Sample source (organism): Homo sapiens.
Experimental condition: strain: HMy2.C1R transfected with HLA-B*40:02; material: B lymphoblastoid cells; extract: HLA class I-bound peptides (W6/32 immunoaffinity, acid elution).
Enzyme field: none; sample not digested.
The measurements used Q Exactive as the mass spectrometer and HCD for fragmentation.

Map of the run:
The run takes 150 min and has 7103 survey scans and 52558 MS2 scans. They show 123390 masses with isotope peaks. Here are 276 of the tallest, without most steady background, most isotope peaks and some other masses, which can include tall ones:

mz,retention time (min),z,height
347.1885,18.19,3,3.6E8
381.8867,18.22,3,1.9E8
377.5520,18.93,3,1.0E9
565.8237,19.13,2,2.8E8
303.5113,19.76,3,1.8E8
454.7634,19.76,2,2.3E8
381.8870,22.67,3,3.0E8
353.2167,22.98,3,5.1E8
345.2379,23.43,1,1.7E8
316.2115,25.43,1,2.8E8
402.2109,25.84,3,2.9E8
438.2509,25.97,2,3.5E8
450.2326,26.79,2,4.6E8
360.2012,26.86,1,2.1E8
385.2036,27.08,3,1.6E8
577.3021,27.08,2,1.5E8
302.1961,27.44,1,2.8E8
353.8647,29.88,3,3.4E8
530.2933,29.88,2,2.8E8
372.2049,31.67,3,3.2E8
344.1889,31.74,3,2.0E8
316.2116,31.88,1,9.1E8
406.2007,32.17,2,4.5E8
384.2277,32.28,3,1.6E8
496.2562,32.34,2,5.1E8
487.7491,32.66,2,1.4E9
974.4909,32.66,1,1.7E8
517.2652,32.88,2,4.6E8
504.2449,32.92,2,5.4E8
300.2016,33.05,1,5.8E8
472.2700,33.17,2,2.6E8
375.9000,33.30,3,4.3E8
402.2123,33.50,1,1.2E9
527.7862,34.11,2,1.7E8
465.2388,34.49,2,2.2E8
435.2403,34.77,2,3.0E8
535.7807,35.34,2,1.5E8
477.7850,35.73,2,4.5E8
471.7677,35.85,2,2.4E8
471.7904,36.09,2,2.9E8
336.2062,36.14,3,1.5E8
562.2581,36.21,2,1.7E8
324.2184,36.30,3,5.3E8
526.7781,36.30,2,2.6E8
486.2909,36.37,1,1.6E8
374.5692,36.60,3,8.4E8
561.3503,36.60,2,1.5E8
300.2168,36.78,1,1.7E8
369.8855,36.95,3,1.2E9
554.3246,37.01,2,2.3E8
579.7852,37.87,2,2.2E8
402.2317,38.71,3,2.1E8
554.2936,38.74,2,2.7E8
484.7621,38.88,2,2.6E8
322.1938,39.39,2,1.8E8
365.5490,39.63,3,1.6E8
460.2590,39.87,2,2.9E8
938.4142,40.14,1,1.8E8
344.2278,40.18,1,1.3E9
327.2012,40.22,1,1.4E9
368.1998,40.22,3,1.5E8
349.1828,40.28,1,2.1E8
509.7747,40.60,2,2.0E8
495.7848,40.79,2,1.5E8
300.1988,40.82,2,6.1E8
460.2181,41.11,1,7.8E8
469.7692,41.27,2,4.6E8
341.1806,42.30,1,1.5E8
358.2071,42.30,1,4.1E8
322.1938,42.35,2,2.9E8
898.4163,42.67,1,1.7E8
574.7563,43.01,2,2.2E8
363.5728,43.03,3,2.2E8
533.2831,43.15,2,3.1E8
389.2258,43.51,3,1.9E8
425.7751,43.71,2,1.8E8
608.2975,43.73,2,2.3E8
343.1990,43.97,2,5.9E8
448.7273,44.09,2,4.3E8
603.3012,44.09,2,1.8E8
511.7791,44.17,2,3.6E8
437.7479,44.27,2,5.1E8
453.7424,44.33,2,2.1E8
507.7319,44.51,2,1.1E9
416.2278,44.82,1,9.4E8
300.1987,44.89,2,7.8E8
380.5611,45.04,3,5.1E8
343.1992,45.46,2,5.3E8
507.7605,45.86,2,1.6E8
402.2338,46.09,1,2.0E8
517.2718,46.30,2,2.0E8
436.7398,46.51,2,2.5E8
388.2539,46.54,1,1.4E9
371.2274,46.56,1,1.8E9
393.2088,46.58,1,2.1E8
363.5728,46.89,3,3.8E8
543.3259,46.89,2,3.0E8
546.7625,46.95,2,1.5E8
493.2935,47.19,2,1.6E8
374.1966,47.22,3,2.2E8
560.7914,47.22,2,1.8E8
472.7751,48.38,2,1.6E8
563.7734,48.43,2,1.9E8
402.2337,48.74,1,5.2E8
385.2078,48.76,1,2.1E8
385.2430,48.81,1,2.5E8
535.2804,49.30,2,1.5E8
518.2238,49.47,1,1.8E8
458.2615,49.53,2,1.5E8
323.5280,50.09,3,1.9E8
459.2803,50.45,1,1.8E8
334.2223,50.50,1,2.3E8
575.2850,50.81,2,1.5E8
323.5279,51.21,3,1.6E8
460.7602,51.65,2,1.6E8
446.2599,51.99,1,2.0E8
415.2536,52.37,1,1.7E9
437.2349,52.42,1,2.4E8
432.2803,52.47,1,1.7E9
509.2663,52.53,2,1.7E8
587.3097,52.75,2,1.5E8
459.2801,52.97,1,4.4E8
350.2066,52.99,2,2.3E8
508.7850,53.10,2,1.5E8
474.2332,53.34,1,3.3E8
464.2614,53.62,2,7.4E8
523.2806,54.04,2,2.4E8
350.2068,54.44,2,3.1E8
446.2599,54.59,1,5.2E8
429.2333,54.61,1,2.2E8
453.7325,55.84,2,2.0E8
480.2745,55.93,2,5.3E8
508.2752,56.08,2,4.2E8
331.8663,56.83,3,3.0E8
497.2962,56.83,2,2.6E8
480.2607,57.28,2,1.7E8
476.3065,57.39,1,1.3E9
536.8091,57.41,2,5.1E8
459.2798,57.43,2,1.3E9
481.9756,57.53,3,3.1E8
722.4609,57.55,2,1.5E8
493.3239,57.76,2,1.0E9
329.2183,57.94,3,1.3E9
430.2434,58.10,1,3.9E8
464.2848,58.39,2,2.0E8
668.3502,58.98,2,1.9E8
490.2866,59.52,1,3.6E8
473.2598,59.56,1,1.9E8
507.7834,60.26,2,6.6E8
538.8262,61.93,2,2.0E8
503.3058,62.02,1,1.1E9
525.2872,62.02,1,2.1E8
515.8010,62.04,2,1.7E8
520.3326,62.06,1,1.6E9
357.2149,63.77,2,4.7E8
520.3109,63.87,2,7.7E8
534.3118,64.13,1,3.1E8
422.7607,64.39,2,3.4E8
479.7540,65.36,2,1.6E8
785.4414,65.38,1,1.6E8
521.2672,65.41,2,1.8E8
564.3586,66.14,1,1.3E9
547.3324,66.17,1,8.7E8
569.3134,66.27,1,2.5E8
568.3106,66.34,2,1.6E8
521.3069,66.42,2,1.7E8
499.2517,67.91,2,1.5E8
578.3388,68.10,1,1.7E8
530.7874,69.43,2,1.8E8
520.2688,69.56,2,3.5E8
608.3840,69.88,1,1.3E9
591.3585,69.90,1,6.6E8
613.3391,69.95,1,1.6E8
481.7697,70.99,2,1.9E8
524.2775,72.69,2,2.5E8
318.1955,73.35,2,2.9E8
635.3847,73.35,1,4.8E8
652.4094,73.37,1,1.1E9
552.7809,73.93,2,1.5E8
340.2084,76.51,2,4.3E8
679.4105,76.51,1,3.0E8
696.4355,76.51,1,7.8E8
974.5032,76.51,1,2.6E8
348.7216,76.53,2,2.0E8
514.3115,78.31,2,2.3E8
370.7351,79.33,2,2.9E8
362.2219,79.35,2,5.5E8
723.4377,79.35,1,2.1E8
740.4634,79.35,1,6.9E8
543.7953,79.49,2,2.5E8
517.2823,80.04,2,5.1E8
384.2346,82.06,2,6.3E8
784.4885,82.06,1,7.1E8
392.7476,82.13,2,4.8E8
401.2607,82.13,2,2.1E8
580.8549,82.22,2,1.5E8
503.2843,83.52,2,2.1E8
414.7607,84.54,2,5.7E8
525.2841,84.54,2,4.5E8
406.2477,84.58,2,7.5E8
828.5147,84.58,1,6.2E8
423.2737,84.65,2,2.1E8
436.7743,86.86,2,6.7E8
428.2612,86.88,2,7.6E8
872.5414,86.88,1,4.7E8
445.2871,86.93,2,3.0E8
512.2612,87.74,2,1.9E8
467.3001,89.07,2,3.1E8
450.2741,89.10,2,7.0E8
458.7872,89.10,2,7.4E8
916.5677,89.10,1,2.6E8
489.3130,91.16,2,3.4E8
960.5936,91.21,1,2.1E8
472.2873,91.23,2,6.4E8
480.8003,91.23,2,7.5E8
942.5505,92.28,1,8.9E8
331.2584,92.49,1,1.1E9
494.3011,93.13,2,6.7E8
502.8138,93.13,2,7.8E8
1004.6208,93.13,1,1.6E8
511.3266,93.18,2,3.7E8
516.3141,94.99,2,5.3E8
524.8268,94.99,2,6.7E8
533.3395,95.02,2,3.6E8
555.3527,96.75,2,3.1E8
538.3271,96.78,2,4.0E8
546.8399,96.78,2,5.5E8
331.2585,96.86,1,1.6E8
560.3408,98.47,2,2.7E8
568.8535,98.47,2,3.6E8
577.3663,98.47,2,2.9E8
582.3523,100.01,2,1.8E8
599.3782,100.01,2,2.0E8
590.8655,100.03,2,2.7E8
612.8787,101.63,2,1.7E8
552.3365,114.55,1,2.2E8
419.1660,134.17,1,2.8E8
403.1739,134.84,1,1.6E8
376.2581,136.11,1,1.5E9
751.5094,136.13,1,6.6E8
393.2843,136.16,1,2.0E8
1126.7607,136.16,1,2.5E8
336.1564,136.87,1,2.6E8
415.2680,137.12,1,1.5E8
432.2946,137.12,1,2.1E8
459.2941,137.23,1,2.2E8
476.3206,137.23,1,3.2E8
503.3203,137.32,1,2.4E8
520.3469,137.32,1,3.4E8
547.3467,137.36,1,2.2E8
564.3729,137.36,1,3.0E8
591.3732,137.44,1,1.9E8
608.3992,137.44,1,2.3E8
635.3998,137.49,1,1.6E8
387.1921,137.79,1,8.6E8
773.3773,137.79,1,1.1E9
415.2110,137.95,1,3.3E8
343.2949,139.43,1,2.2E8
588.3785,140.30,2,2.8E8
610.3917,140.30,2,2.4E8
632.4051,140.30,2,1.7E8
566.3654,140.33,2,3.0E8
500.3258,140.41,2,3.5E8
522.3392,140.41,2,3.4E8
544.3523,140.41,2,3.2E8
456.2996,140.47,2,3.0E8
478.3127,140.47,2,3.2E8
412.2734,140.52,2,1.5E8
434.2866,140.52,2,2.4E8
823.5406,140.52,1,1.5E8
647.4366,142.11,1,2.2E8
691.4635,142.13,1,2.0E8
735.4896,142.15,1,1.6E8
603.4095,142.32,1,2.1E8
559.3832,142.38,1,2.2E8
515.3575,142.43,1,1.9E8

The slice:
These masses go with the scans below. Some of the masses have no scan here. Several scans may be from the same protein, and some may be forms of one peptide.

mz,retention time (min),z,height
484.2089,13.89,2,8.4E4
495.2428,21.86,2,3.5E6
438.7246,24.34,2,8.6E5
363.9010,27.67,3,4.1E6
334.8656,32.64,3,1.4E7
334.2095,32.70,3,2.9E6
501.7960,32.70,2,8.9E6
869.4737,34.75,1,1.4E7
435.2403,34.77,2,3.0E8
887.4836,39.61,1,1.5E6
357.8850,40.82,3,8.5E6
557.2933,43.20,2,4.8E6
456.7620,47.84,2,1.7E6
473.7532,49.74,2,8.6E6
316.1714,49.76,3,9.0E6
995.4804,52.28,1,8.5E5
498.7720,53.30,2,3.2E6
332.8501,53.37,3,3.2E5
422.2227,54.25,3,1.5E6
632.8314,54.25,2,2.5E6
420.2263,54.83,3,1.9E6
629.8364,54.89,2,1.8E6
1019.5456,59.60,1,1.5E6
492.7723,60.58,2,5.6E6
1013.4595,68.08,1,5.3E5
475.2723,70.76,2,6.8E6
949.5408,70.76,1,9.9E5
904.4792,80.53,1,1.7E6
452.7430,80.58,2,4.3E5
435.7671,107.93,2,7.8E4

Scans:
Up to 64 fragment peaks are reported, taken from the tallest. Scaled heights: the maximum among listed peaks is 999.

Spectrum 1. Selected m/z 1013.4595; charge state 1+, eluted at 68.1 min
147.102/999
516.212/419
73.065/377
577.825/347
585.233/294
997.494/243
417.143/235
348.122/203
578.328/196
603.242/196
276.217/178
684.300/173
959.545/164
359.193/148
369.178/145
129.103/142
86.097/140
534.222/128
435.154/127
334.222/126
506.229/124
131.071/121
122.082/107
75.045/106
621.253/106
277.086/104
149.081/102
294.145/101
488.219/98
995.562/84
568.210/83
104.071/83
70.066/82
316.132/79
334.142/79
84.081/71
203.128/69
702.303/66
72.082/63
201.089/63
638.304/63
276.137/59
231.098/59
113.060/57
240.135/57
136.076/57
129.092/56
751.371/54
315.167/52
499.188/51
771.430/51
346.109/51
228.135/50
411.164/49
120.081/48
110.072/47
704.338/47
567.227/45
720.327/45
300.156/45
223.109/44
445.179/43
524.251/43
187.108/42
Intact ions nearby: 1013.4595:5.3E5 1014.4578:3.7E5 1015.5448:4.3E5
Fragment ions: 516.212 -> b5-H2O+; 417.143 -> b4-H2O+; 348.122 -> b3+; 603.242 -> b6-H2O+; 534.222 -> b5+; 435.154 -> b4+; 506.229 -> a5+; 621.253 -> b6+; 294.145 -> y2+; 316.132 -> int M(ox)SV-H2O; 334.142 -> int M(ox)SV; 702.303 -> b7-H2O+; 72.082 -> imm. V; 201.089 -> b2+; 315.167 -> int SVQ; 120.081 -> imm. F; 720.327 -> b7+
Top hit: AEM(ox)SVSVQF
P(correct): 99%

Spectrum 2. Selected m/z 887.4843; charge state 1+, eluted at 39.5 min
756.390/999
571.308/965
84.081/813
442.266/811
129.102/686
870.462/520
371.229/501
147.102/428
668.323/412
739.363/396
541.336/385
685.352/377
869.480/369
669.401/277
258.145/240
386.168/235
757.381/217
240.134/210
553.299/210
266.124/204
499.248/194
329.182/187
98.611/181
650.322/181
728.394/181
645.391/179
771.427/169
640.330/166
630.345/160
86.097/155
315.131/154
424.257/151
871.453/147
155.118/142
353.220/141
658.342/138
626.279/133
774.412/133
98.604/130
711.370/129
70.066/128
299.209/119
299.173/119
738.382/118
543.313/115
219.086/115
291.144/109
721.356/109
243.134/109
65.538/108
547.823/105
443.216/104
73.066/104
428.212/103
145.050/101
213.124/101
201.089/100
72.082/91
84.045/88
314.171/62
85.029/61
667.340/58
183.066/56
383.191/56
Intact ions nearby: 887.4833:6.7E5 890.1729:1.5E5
Fragment ions: 756.390 -> b7+; 571.308 -> b5+; 84.081 -> imm. K-NH3; 442.266 -> b4+; 870.462 -> prec-NH3+; 371.229 -> b3+; 668.323 -> b6-NH3+; 739.363 -> b7-NH3+; 685.352 -> b6+; 869.480 -> prec-H2O+; 258.145 -> b2+; 386.168 -> int AENA; 553.299 -> b5-H2O+; 499.248 -> y5-H2O+; 728.394 -> a7+; 630.345 -> y6+; 86.097 -> imm. L/I; 315.131 -> int AEN; 424.257 -> b4-H2O+; 299.173 -> y3-H2O+; 738.382 -> b7-H2O+; 543.313 -> a5+; 243.134 -> int EI; 443.216 -> int EIAE; 428.212 -> y4-H2O+; 201.089 -> int AE; 84.045 -> imm. E-H2O; 314.171 -> int EIA; 667.340 -> b6-H2O+
Top hit: KEIAENAL
P(correct): 99%

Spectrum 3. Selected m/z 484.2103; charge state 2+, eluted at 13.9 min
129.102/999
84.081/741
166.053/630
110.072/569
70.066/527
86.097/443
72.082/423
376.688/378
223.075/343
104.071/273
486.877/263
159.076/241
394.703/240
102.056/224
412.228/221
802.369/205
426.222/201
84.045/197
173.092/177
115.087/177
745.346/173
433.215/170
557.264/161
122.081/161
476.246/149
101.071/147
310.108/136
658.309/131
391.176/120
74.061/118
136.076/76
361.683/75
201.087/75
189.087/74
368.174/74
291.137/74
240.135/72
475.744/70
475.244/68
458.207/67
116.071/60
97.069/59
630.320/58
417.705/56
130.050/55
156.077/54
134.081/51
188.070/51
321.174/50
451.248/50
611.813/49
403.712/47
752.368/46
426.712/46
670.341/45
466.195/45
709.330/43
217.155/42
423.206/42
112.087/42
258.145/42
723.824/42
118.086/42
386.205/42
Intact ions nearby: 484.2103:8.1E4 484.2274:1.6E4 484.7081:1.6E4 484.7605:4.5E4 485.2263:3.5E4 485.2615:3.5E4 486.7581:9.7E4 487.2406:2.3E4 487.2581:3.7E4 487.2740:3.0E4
Fragment ions: 166.053 -> y1+; 72.082 -> imm. V; 223.075 -> y2+; 159.076 -> y2-CH4SO+; 102.056 -> imm. E; 802.369 -> b8+; 84.045 -> imm. E-H2O; 745.346 -> b7+; 557.264 -> b5+; 310.108 -> y3+; 658.309 -> b6+; 74.061 -> imm. T; 458.207 -> b4+; 630.320 -> a6+; 112.087 -> imm. R-NH3
Top hit: REGDVTSGM(ox)
P(correct): 98%

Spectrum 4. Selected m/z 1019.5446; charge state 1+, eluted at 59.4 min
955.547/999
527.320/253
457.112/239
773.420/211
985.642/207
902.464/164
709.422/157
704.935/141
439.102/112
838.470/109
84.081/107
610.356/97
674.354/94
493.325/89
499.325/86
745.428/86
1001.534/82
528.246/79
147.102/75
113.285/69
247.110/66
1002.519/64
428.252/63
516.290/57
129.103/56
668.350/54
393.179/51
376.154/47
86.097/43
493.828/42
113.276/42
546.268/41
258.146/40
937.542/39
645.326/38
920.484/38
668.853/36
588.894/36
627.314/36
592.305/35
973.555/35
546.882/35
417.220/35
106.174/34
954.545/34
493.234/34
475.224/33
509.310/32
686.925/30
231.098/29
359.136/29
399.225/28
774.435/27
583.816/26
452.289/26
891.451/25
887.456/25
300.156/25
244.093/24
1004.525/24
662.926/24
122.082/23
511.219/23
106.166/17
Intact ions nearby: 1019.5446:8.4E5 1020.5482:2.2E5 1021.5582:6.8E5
Fragment ions: 955.547 -> prec-CH4SO+; 527.320 -> b5+; 773.420 -> b7+; 902.464 -> b8+; 709.422 -> b7-CH4SO+; 838.470 -> b8-CH4SO+; 84.081 -> imm. K-NH3; 610.356 -> b6-CH4SO+; 674.354 -> b6+; 499.325 -> a5+; 745.428 -> a7+; 1001.534 -> prec-H2O+; 1002.519 -> prec-NH3+; 428.252 -> b4+; 376.154 -> int M(ox)VE; 86.097 -> imm. L/I; 258.146 -> b2+; 592.305 -> y5+; 417.220 -> int GLVM(ox); 493.234 -> y4+; 475.224 -> y4-H2O+; 509.310 -> b5-H2O+; 399.225 -> int EGLV; 891.451 -> y8+; 300.156 -> int EGL
Top hit: KEGLVM(ox)VEV
P(correct): 99%

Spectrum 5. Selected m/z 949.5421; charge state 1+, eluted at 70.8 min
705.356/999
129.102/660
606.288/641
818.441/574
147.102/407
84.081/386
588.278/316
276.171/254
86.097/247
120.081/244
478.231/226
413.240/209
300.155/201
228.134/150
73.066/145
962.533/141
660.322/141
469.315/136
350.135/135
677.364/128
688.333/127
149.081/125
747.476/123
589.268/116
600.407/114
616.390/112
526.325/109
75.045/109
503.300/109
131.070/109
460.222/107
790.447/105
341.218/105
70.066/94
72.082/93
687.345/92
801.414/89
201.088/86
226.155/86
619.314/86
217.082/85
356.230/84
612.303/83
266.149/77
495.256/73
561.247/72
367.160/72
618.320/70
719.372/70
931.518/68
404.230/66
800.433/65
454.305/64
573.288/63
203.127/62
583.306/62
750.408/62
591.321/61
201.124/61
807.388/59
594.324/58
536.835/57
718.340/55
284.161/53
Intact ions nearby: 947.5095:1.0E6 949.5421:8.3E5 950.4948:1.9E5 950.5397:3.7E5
Fragment ions: 705.356 -> b6+; 606.288 -> b5+; 818.441 -> b7+; 84.081 -> imm. K-NH3; 588.278 -> b5-H2O+; 276.171 -> int FK; 86.097 -> imm. L/I; 120.081 -> imm. F; 478.231 -> b4+; 228.134 -> int QV; 469.315 -> int KQVL; 350.135 -> b3+; 677.364 -> a6+; 688.333 -> b6-NH3+; 747.476 -> y6+; 589.268 -> b5-NH3+; 600.407 -> y5+; 503.300 -> int FKQV; 460.222 -> b4-H2O+; 790.447 -> a7+; 341.218 -> int QVL; 72.082 -> imm. V; 687.345 -> b6-H2O+; 801.414 -> b7-NH3+; 356.230 -> int KQV; 931.518 -> prec-H2O+; 404.230 -> int FKQ; 800.433 -> b7-H2O+; 454.305 -> y4-H2O+
Top hit: SDFKQVLL
P(correct): 90%

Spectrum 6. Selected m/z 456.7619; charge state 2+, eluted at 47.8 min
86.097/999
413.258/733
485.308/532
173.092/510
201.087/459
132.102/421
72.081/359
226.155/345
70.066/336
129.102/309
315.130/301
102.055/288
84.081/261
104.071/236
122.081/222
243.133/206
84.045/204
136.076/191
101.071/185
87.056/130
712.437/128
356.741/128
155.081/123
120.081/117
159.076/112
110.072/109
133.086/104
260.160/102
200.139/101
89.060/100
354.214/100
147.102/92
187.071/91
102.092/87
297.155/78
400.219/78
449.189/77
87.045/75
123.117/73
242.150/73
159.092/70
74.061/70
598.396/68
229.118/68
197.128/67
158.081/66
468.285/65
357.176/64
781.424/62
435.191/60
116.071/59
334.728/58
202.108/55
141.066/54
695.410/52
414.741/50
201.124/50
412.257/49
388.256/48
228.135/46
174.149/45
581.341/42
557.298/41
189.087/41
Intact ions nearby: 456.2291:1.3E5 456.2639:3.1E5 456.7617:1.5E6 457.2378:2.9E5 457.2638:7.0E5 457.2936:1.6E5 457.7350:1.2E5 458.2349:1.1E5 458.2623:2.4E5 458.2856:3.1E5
Fragment ions: 86.097 -> imm. L/I; 485.308 -> y4+; 173.092 -> a2+; 201.087 -> b2+; 132.102 -> y1+; 226.155 -> int PK; 70.066 -> imm. P; 315.130 -> b3+; 102.055 -> imm. E; 84.081 -> imm. K-NH3; 243.133 -> y2-NH3+; 84.045 -> imm. E-H2O; 101.071 -> imm. Q; 87.056 -> imm. N; 712.437 -> y6+; 260.160 -> y2+; 200.139 -> int NL-CO; 354.214 -> int PKQ; 242.150 -> y2-H2O+; 598.396 -> y5+; 468.285 -> y4-NH3+; 357.176 -> int ENL; 781.424 -> b7+; 695.410 -> y6-NH3+; 388.256 -> y3+; 228.135 -> int NL
Top hit: AENLPKQL
P(correct): 99%

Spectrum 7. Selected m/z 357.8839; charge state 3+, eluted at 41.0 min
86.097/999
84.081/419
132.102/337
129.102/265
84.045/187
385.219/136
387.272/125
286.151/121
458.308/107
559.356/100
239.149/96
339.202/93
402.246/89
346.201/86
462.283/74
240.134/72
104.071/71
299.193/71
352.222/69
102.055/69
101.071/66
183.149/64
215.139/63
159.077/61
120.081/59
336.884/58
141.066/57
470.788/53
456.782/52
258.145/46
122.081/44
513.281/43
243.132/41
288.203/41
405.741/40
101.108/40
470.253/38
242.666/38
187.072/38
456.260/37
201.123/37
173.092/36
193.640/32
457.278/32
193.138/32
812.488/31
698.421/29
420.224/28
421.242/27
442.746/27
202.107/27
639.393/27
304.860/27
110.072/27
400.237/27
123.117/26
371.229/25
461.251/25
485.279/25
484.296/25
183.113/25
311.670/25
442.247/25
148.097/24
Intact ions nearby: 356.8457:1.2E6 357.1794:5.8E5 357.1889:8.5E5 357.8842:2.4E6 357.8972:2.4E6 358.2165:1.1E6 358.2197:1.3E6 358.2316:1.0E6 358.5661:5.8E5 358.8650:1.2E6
Fragment ions: 86.097 -> imm. L/I; 132.102 -> y1+; 84.045 -> imm. E-H2O; 385.219 -> b3+; 387.272 -> y3+; 286.151 -> b2+; 458.308 -> y4+; 559.356 -> y5+; 102.055 -> imm. E; 101.071 -> imm. Q; 513.281 -> b4+; 288.203 -> y2+
Top hit: REVQTAVRL
P(correct): 90%

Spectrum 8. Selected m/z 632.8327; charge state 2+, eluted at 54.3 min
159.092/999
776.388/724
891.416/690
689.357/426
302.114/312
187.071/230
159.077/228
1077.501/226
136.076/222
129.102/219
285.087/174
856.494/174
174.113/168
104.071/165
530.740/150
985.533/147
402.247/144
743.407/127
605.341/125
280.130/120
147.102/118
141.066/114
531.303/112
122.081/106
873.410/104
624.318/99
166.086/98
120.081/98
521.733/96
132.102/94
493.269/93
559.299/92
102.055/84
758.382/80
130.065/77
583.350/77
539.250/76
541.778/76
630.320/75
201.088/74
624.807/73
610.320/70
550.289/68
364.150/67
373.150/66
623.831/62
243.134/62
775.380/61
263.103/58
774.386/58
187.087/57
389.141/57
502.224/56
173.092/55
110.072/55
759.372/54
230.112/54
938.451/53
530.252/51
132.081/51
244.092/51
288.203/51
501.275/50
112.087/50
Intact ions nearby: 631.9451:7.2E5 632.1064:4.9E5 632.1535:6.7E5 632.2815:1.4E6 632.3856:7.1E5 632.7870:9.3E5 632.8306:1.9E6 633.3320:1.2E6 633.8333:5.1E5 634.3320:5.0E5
Fragment ions: 856.494 -> b7+; 985.533 -> b8+; 743.407 -> b6+; 280.130 -> y2+; 624.318 -> prec-NH3++; 166.086 -> y1+; 120.081 -> imm. F; 493.269 -> b8++; 102.055 -> imm. E; 541.778 -> b9-NH3++; 630.320 -> b5+; 550.289 -> b9++; 623.831 -> prec-H2O++; 263.103 -> y2-NH3+; 502.224 -> b4+; 112.087 -> imm. R-NH3
Top hit: RESEKIIENF
P(correct): 99%
Looks chimeric with: GEWDSGTENRL (2+, m/z 632.29): 132.102 -> y1+; 187.071 -> b2+; 288.203 -> y2+; 373.150 -> b3+; 402.247 -> y3+; 689.357 -> y6+; 776.388 -> y7+; 891.416 -> y8+; 1077.501 -> y9+

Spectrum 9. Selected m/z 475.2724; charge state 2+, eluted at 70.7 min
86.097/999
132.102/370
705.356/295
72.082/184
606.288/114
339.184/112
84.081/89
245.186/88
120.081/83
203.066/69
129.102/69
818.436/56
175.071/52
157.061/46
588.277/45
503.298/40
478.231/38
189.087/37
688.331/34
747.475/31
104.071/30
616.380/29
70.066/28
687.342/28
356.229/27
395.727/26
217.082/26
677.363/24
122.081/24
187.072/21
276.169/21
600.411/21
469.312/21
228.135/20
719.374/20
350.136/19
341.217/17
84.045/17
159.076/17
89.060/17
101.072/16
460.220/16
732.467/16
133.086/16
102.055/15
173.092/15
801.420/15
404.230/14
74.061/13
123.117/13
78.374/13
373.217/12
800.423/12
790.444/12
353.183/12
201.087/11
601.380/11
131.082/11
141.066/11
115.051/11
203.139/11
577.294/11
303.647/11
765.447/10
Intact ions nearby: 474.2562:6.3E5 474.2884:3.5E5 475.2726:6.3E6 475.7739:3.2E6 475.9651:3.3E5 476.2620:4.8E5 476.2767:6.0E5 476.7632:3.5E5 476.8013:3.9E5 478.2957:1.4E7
Same neutral mass as scan 5, at another charge and at about the same time. Recurring here: that scan's b3+, b4+, b5+, b6+, b7+, y5+ and y6+.
Fragment ions: 86.097 -> imm. L/I; 132.102 -> y1+; 705.356 -> b6+; 72.082 -> imm. V; 606.288 -> b5+; 84.081 -> imm. K-NH3; 245.186 -> y2+; 120.081 -> imm. F; 203.066 -> b2+; 818.436 -> b7+; 175.071 -> a2+; 588.277 -> b5-H2O+; 503.298 -> int FKQV; 478.231 -> b4+; 688.331 -> b6-NH3+; 747.475 -> y6+; 687.342 -> b6-H2O+; 356.229 -> int KQV; 677.363 -> a6+; 276.169 -> int FK; 600.411 -> y5+; 469.312 -> int KQVL; 228.135 -> int QV; 350.136 -> b3+; 341.217 -> int QVL; 84.045 -> imm. Q-NH3; 101.072 -> imm. Q; 460.220 -> b4-H2O+; 801.420 -> b7-NH3+; 404.230 -> int FKQ; 800.423 -> b7-H2O+; 790.444 -> a7+; 353.183 -> b6++; 303.647 -> b5++
Top hit: SDFKQVLL
P(correct): 98%

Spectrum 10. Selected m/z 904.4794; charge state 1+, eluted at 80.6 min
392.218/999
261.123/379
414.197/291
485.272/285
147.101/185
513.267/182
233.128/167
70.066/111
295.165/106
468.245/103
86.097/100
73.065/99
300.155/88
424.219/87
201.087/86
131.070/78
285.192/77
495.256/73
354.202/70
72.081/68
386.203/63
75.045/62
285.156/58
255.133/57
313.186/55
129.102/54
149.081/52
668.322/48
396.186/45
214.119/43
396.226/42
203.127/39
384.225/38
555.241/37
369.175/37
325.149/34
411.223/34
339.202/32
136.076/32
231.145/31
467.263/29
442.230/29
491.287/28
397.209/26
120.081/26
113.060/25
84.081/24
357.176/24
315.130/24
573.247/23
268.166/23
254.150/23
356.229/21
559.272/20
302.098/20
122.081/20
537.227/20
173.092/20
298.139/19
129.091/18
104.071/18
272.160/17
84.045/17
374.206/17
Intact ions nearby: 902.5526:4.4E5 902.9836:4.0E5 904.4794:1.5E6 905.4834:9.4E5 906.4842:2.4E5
Fragment ions: 392.218 -> y3+; 261.123 -> int PY; 414.197 -> b5+; 485.272 -> a6+; 513.267 -> b6+; 233.128 -> int PY-CO; 70.066 -> imm. P; 295.165 -> y2+; 86.097 -> imm. L/I; 300.155 -> b3+; 201.087 -> b2+; 495.256 -> b6-H2O+; 72.081 -> imm. V; 386.203 -> a5+; 313.186 -> int VGGV; 396.186 -> b5-H2O+; 214.119 -> int VGG; 136.076 -> imm. Y; 491.287 -> y4+; 357.176 -> b4+; 254.150 -> int GVP; 173.092 -> a2+; 272.160 -> a3+; 84.045 -> imm. E-H2O; 374.206 -> y3-H2O+
Top hit: AEVGGVPYL
P(correct): 99%

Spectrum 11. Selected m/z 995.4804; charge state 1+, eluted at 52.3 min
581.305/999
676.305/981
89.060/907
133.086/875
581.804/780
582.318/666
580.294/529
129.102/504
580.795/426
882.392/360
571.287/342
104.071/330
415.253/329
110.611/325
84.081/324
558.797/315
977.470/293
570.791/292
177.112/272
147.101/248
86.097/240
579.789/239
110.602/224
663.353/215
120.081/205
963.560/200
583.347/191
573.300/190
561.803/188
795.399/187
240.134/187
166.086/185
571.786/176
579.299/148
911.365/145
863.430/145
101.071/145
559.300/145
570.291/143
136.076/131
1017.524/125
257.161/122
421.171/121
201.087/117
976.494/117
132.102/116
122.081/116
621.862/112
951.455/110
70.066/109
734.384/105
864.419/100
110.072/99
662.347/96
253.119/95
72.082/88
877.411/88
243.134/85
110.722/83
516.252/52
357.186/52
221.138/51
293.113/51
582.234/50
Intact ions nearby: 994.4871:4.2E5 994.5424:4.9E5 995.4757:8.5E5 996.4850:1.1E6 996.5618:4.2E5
Fragment ions: 676.305 -> b6+; 977.470 -> prec-H2O+; 86.097 -> imm. L/I; 120.081 -> imm. F; 795.399 -> y7+; 201.087 -> b2+; 132.102 -> y1+; 357.186 -> b3+
Top hit: AERFGDTSL
P(correct): 85%

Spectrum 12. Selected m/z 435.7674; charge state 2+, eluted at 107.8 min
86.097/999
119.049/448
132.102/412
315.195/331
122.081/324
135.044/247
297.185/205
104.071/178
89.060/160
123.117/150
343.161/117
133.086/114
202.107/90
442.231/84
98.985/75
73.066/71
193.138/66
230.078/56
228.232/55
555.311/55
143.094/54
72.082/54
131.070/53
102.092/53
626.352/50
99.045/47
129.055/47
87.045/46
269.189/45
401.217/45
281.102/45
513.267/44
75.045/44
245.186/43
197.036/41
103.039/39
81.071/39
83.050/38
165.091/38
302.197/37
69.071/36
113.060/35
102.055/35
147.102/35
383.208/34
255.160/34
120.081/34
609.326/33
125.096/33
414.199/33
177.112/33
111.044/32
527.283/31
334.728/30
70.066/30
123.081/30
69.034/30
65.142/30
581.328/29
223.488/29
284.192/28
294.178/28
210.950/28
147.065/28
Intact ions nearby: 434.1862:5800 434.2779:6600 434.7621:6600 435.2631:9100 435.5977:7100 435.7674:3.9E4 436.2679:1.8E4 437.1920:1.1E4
Fragment ions: 86.097 -> imm. L/I; 132.102 -> y1+; 343.161 -> b3+; 442.231 -> b4+; 230.078 -> b2+; 555.311 -> b5+; 72.082 -> imm. V; 626.352 -> b6+; 245.186 -> y2+; 609.326 -> b6-NH3+
Top hit: NDIVLAIL
P(correct): 80%
Other candidates: VENVALLL (prob. 5%)
Different peptides fit this precursor.

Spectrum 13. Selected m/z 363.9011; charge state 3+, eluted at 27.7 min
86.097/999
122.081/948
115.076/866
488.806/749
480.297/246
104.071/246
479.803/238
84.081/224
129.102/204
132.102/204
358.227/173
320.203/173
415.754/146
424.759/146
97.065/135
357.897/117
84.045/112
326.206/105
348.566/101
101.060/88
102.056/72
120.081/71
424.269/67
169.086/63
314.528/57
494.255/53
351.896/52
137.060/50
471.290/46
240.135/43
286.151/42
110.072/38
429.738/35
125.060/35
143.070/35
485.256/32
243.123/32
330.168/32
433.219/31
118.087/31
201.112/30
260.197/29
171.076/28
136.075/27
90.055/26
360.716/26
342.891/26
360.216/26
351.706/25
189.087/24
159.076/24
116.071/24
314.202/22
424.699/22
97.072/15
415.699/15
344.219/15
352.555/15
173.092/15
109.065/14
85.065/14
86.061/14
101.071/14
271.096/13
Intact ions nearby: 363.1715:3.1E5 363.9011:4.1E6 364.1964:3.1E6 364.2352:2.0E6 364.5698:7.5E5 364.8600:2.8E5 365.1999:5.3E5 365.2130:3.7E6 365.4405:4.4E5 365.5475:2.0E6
Fragment ions: 86.097 -> imm. L/I; 479.803 -> b7++; 84.081 -> imm. K-NH3; 132.102 -> y1+; 358.227 -> prec-NH3+++; 415.754 -> b6++; 357.897 -> prec-H2O+++; 84.045 -> imm. E-H2O; 102.056 -> imm. E; 120.081 -> imm. F; 471.290 -> b7-NH3++; 286.151 -> b2+; 433.219 -> b3+; 260.197 -> y2+; 351.706 -> b5++
Top hit: REFLRKKL
P(correct): 99%

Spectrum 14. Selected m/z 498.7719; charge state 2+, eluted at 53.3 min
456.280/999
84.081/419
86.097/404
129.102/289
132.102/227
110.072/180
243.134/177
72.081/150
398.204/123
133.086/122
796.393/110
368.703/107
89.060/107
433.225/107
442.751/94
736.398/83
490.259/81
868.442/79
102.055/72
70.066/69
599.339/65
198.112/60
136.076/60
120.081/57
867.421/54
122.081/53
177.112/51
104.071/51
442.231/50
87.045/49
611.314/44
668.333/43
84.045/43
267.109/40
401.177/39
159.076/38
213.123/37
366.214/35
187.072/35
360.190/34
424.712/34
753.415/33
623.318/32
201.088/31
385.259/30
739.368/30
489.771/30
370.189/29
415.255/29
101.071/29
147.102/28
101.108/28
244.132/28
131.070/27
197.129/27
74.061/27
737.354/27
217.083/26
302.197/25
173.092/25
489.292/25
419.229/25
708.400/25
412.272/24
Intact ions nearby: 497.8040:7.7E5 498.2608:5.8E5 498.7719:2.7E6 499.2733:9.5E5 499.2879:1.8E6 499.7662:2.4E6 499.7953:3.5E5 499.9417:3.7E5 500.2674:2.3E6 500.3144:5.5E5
Fragment ions: 84.081 -> imm. K-NH3; 86.097 -> imm. L/I; 132.102 -> y1+; 110.072 -> imm. H; 243.134 -> y2-H2O+; 398.204 -> y3+; 368.703 -> b6++; 433.225 -> b7++; 736.398 -> b6+; 490.259 -> prec-NH3++; 868.442 -> y7+; 102.055 -> imm. E; 599.339 -> b5+; 84.045 -> imm. E-H2O; 360.190 -> b6-NH3++; 424.712 -> b7-NH3++; 753.415 -> y6+; 489.771 -> prec-H2O++; 101.108 -> a1+; 244.132 -> b2+; 708.400 -> a6+
Top hit: KDELIHEL
P(correct): 99%

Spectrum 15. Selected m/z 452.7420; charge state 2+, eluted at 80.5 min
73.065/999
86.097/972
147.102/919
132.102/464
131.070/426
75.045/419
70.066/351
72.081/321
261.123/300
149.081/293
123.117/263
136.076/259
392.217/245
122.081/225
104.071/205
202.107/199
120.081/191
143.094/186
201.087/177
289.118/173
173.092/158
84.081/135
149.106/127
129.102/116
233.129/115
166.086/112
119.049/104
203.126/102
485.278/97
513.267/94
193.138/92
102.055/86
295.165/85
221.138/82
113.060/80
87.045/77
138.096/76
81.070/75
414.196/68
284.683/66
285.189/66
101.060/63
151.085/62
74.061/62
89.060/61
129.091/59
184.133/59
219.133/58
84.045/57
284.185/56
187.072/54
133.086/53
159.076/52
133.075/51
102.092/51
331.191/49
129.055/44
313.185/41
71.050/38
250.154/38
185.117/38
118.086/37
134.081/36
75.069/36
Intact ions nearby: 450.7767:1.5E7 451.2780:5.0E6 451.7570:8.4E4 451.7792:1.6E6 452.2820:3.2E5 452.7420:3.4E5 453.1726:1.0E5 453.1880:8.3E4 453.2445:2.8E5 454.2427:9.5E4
Same neutral mass as scan 10, in a different charge state and at about the same time. Shared peaks include that scan's b2+, b5+, b6+, y2+ and y3+.
Fragment ions: 86.097 -> imm. L/I; 132.102 -> y1+; 70.066 -> imm. P; 72.081 -> imm. V; 136.076 -> imm. Y; 392.217 -> y3+; 201.087 -> b2+; 173.092 -> a2+; 513.267 -> b6+; 102.055 -> imm. E; 295.165 -> y2+; 414.196 -> b5+; 84.045 -> imm. E-H2O; 313.185 -> int VGGV
Top hit: AEVGGVPYL
P(correct): 95%

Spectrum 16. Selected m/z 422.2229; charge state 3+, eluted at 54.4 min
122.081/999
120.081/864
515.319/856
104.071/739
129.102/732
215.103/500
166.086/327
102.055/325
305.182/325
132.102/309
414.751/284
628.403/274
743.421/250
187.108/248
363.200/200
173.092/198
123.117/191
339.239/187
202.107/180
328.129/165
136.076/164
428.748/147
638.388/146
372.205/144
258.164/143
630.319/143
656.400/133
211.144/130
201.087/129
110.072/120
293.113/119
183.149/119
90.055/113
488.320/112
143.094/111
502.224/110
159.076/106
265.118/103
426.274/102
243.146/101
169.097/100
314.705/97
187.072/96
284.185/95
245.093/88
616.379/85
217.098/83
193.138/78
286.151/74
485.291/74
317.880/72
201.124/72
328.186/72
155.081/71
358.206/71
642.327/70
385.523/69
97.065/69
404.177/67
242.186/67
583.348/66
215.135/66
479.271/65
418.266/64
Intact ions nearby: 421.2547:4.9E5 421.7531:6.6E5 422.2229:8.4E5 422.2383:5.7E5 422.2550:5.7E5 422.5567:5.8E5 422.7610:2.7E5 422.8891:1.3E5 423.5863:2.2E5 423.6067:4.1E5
Same neutral mass as scan 8, in a different charge state and at about the same time. Shared peaks include that scan's b4+, b5+ and y1+.
Fragment ions: 120.081 -> imm. F; 166.086 -> y1+; 102.055 -> imm. E; 363.200 -> b6-H2O++; 428.748 -> b7++; 372.205 -> b6++; 630.319 -> b5+; 502.224 -> b4+; 286.151 -> b2+
Top hit: RESEKIIENF
P(correct): 99%

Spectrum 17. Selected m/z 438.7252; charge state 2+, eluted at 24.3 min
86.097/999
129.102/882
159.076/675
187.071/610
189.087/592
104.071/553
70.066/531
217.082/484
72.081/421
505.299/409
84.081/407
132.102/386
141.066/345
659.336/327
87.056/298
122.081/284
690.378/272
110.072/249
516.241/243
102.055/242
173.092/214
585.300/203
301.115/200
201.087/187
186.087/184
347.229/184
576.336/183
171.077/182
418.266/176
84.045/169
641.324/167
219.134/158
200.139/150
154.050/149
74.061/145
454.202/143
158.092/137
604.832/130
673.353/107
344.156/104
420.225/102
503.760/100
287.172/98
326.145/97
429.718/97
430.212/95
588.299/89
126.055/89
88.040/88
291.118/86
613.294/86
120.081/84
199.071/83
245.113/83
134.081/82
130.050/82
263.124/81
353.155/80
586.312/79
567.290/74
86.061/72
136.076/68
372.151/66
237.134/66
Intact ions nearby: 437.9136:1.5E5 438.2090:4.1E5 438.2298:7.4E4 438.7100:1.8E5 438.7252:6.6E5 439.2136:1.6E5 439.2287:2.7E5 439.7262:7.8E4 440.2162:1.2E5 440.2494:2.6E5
Fragment ions: 86.097 -> imm. L/I; 159.076 -> a2+; 187.071 -> b2+; 505.299 -> y5+; 84.081 -> imm. K-NH3; 132.102 -> y1+; 87.056 -> imm. N; 690.378 -> y7+; 102.055 -> imm. E; 301.115 -> b3+; 347.229 -> y3+; 576.336 -> y6+; 418.266 -> y4+; 84.045 -> imm. E-H2O; 219.134 -> y2+; 673.353 -> y7-NH3+; 344.156 -> a4+; 287.172 -> int SAK; 429.718 -> prec-H2O++; 430.212 -> prec-NH3++; 372.151 -> b4+
Top hit: GENASAKSL
P(correct): 99%

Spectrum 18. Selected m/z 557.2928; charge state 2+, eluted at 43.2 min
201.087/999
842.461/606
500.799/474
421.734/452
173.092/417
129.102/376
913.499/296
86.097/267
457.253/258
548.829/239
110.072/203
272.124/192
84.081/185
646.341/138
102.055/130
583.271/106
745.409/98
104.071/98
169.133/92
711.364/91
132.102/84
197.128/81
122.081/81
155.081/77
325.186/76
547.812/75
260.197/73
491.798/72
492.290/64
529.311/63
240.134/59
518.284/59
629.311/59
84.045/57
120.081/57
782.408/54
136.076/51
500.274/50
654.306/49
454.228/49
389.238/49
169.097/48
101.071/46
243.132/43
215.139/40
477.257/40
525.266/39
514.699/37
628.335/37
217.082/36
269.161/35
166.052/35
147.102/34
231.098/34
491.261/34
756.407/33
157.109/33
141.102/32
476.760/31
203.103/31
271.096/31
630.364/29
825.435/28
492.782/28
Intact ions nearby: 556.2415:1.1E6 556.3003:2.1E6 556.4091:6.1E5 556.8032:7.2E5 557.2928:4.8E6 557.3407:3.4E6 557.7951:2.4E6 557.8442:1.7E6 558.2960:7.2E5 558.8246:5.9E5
Fragment ions: 201.087 -> b2+; 842.461 -> y7+; 421.734 -> y7++; 173.092 -> a2+; 913.499 -> y8+; 86.097 -> imm. L/I; 457.253 -> y8++; 272.124 -> b3+; 84.081 -> imm. K-NH3; 646.341 -> y5+; 102.055 -> imm. E; 583.271 -> int PVQEE; 745.409 -> y6+; 169.133 -> int PV-CO; 711.364 -> int PVQEEK; 132.102 -> y1+; 197.128 -> int PV; 325.186 -> int PVQ; 260.197 -> y2+; 518.284 -> y4+; 629.311 -> y5-NH3+; 84.045 -> imm. E-H2O; 500.274 -> y4-H2O+; 454.228 -> int PVQE; 389.238 -> y3+; 169.097 -> int AP; 101.071 -> imm. Q; 628.335 -> y5-H2O+; 141.102 -> int AP-CO; 825.435 -> y7-NH3+
Top hit: AEAPVQEEKL
P(correct): 99%

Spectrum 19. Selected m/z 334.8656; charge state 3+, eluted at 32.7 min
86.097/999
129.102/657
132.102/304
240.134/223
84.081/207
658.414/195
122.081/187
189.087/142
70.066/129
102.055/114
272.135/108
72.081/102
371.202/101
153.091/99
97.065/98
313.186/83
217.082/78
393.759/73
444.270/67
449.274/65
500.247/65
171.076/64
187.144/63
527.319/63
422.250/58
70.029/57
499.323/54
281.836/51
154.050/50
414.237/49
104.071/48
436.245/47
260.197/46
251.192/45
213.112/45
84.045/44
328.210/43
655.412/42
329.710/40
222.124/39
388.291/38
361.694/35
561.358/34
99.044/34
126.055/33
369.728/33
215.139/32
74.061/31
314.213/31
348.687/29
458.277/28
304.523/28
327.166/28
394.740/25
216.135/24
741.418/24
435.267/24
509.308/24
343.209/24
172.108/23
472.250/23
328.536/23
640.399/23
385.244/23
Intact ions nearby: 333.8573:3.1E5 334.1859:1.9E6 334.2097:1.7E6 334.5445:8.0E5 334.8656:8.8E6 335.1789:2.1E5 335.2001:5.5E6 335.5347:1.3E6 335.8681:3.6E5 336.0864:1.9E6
Fragment ions: 86.097 -> imm. L/I; 132.102 -> y1+; 84.081 -> imm. K-NH3; 658.414 -> y6+; 189.087 -> a2+; 70.066 -> imm. P; 102.055 -> imm. E; 313.186 -> int KPS; 217.082 -> b2+; 393.759 -> y7++; 449.274 -> y8-H2O++; 527.319 -> int PSKTL; 414.237 -> int PSKT; 436.245 -> b8++; 84.045 -> imm. E-H2O; 329.710 -> y6++; 561.358 -> y5+; 74.061 -> imm. T; 458.277 -> y8++; 327.166 -> b3-H2O+; 640.399 -> y6-H2O+; 385.244 -> y7-NH3++
Top hit: SEKPSKTLL
P(correct): 99%

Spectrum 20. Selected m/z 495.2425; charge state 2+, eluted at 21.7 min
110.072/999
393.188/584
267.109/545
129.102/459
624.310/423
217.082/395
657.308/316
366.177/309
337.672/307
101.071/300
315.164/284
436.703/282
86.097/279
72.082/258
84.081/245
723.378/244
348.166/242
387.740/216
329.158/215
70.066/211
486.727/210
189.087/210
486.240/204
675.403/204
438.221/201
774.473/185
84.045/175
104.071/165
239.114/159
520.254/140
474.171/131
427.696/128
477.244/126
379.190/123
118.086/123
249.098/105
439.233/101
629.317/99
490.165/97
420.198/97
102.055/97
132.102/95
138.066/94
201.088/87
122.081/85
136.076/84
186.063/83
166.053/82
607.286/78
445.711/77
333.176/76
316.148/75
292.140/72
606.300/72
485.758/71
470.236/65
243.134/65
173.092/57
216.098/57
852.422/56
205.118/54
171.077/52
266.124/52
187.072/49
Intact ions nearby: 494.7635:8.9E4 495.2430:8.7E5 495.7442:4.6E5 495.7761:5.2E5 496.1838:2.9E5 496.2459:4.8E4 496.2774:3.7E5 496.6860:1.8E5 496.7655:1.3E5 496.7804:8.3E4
Fragment ions: 110.072 -> imm. H; 393.188 -> b7++; 267.109 -> b2+; 624.310 -> y6+; 657.308 -> b6+; 366.177 -> b3+; 101.071 -> imm. Q; 315.164 -> y3-H2O+; 436.703 -> b8++; 72.082 -> imm. V; 723.378 -> y7+; 348.166 -> b3-H2O+; 329.158 -> b6++; 70.066 -> imm. P; 486.727 -> prec-NH3++; 486.240 -> prec-H2O++; 84.045 -> imm. E-H2O; 239.114 -> a2+; 520.254 -> b5+; 427.696 -> b8-H2O++; 118.086 -> y1+; 249.098 -> b2-H2O+; 629.317 -> a6+; 420.198 -> int PGHQ; 102.055 -> imm. E; 607.286 -> y6-NH3+; 333.176 -> y3+; 316.148 -> y3-NH3+; 292.140 -> int PGH; 606.300 -> y6-H2O+; 470.236 -> y4+; 216.098 -> int QS; 852.422 -> y8+; 205.118 -> y2+; 266.124 -> int HQ
Top hit: HEVPGHQSV
P(correct): 99%

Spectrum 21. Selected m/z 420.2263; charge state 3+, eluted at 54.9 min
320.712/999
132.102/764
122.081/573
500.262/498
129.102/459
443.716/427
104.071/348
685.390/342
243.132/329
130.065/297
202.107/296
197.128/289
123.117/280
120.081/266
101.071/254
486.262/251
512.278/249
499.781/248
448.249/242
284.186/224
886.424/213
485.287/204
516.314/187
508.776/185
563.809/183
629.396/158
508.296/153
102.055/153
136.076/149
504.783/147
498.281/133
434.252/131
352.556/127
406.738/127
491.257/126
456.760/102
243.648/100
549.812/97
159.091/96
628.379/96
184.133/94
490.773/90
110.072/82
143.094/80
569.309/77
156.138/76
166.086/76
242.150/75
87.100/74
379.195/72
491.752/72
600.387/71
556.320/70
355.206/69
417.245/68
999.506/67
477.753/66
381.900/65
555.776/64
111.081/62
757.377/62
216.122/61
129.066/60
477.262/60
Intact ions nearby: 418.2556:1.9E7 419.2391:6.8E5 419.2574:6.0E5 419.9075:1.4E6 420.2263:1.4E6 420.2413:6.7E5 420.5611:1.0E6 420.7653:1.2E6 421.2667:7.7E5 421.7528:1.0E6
Fragment ions: 132.102 -> y1+; 500.262 -> b8++; 443.716 -> b7++; 243.132 -> y2-NH3+; 101.071 -> imm. Q; 886.424 -> b7+; 102.055 -> imm. E; 491.257 -> b8-H2O++; 242.150 -> y2-H2O+; 379.195 -> b6++; 999.506 -> b8+; 555.776 -> b9-NH3++; 757.377 -> b6+
Top hit: KERDVEELQL
P(correct): 90%

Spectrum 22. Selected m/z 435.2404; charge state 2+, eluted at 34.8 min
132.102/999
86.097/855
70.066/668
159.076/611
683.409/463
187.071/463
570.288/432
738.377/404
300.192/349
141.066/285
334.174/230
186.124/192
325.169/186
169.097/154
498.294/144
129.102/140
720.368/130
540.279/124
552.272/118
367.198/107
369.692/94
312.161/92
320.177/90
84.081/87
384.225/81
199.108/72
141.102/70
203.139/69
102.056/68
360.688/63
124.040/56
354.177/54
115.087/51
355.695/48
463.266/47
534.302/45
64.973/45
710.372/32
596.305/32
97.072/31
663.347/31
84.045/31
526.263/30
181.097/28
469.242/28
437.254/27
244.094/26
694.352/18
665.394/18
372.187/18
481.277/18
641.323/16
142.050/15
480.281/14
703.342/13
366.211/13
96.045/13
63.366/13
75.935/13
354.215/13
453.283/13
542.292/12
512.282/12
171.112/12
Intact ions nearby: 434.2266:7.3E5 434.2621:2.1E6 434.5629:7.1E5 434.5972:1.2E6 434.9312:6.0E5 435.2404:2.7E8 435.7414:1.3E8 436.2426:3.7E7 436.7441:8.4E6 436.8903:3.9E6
Fragment ions: 132.102 -> y1+; 86.097 -> imm. L/I; 70.066 -> imm. P; 159.076 -> a2+; 683.409 -> y7+; 187.071 -> b2+; 570.288 -> b6+; 738.377 -> b8+; 300.192 -> y3+; 334.174 -> b7++; 186.124 -> int GK; 325.169 -> b7-H2O++; 169.097 -> int PA; 498.294 -> y5+; 720.368 -> b8-H2O+; 367.198 -> int PTPA; 369.692 -> b8++; 84.081 -> imm. K-NH3; 384.225 -> int GKPT; 199.108 -> int PT; 141.102 -> int PA-CO; 203.139 -> y2+; 102.056 -> imm. E; 360.688 -> b8-H2O++; 354.177 -> b4-H2O+; 84.045 -> imm. E-H2O; 181.097 -> int PT-H2O; 469.242 -> b5+; 244.094 -> b3+; 665.394 -> y7-H2O+; 372.187 -> b4+; 480.281 -> y5-H2O+; 542.292 -> a6+; 171.112 -> int PT-CO
Top hit: GEGKPTPAL
P(correct): 99%

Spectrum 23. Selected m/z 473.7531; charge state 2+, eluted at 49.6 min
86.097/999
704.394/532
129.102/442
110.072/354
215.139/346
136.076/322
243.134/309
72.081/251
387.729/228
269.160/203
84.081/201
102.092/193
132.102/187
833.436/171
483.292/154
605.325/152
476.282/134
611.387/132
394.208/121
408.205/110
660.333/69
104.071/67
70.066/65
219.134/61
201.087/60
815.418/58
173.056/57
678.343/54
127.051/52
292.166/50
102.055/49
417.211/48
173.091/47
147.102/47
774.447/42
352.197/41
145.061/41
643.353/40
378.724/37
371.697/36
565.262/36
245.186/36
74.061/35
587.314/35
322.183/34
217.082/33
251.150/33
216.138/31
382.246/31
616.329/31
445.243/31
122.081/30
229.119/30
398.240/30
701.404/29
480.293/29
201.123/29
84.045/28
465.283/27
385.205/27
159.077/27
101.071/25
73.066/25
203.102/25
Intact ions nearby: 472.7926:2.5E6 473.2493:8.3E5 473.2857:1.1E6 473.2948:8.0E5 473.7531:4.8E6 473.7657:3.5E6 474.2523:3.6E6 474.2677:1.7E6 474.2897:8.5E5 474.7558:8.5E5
Fragment ions: 86.097 -> imm. L/I; 110.072 -> imm. H; 215.139 -> int TI; 136.076 -> imm. Y; 387.729 -> y6++; 269.160 -> y2+; 84.081 -> imm. K-NH3; 132.102 -> y1+; 483.292 -> y4+; 611.387 -> y5+; 408.205 -> b7++; 660.333 -> b6-H2O+; 173.056 -> b2+; 678.343 -> b6+; 292.166 -> int YK; 774.447 -> y6+; 352.197 -> int TIH; 145.061 -> a2+; 378.724 -> y6-H2O++; 565.262 -> b5+; 74.061 -> imm. T; 251.150 -> y2-H2O+; 382.246 -> y3+; 445.243 -> y7++; 480.293 -> int KTIH; 465.283 -> y4-H2O+
Top hit: GDYKTIHL
P(correct): 99%
Looks chimeric with: IEVETRSL (2+, m/z 473.77): 219.134 -> y2+; 243.134 -> b2+; 476.282 -> y4+; 605.325 -> y5+; 704.394 -> y6+; 833.436 -> y7+

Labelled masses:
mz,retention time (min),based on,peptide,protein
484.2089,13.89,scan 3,REGDVTSGM(ox),ZFR
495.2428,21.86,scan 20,HEVPGHQSV,CPSF2
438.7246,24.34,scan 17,GENASAKSL,CLIP1
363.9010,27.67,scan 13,REFLRKKL,SND1
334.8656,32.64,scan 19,SEKPSKTLL,ZFR
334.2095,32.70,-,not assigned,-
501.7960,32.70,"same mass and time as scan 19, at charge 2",SEKPSKTLL,ZFR
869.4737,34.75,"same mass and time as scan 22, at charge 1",GEGKPTPAL,IMMT
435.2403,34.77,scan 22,GEGKPTPAL,IMMT
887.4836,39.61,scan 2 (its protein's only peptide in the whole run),KEIAENAL,HNRNPH3 (rests on one peptide)
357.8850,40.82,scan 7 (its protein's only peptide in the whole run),REVQTAVRL,H2BC26 (or a close relative) (rests on one peptide)
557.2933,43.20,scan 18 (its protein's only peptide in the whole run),AEAPVQEEKL,JTB (rests on one peptide)
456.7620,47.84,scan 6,AENLPKQL,ZFR
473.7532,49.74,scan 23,GDYKTIHL,SND1
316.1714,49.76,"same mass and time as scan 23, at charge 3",GDYKTIHL,SND1
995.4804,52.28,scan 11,AERFGDTSL,INPP4A
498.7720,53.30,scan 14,KDELIHEL,EIF5B
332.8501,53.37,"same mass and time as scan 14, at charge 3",KDELIHEL,EIF5B
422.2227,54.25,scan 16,RESEKIIENF,FAM111A
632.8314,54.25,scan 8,RESEKIIENF,FAM111A
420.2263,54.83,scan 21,KERDVEELQL,CLIP1
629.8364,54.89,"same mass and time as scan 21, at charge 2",KERDVEELQL,CLIP1
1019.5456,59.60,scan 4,KEGLVM(ox)VEV,SND1
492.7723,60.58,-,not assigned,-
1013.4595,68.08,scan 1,AEM(ox)SVSVQF,KDM2B
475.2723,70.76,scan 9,SDFKQVLL,CPSF2
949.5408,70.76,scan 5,SDFKQVLL,CPSF2
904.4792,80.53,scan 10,AEVGGVPYL,C11orf54
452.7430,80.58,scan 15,AEVGGVPYL,C11orf54
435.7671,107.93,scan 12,NDIVLAIL (uncertain),-

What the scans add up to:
- Scans 3, 6 and 19: 3 peptides of Zinc finger RNA-binding protein (ZFR, Q96KR1). These scans cover residues 813-821, 825-832 and 878-886 of its 1074 residues.
- Scans 4, 13 and 23: 3 peptides of Staphylococcal nuclease domain-containing protein 1 (SND1, Q7KZF4). These scans cover residues 83-90, 363-370 and 857-865 of its 910 residues.
- Scans 5, 9 and 20: 2 peptides of Cleavage and polyadenylation specificity factor subunit 2 (CPSF2, Q9P2I0). These scans cover residues 706-714 and 722-729 of its 782 residues.
- Scans 17 and 21: 2 peptides of CAP-Gly domain-containing linker protein 1 (CLIP1, P30622). These scans cover residues 954-963 and 1261-1269 of its 1438 residues.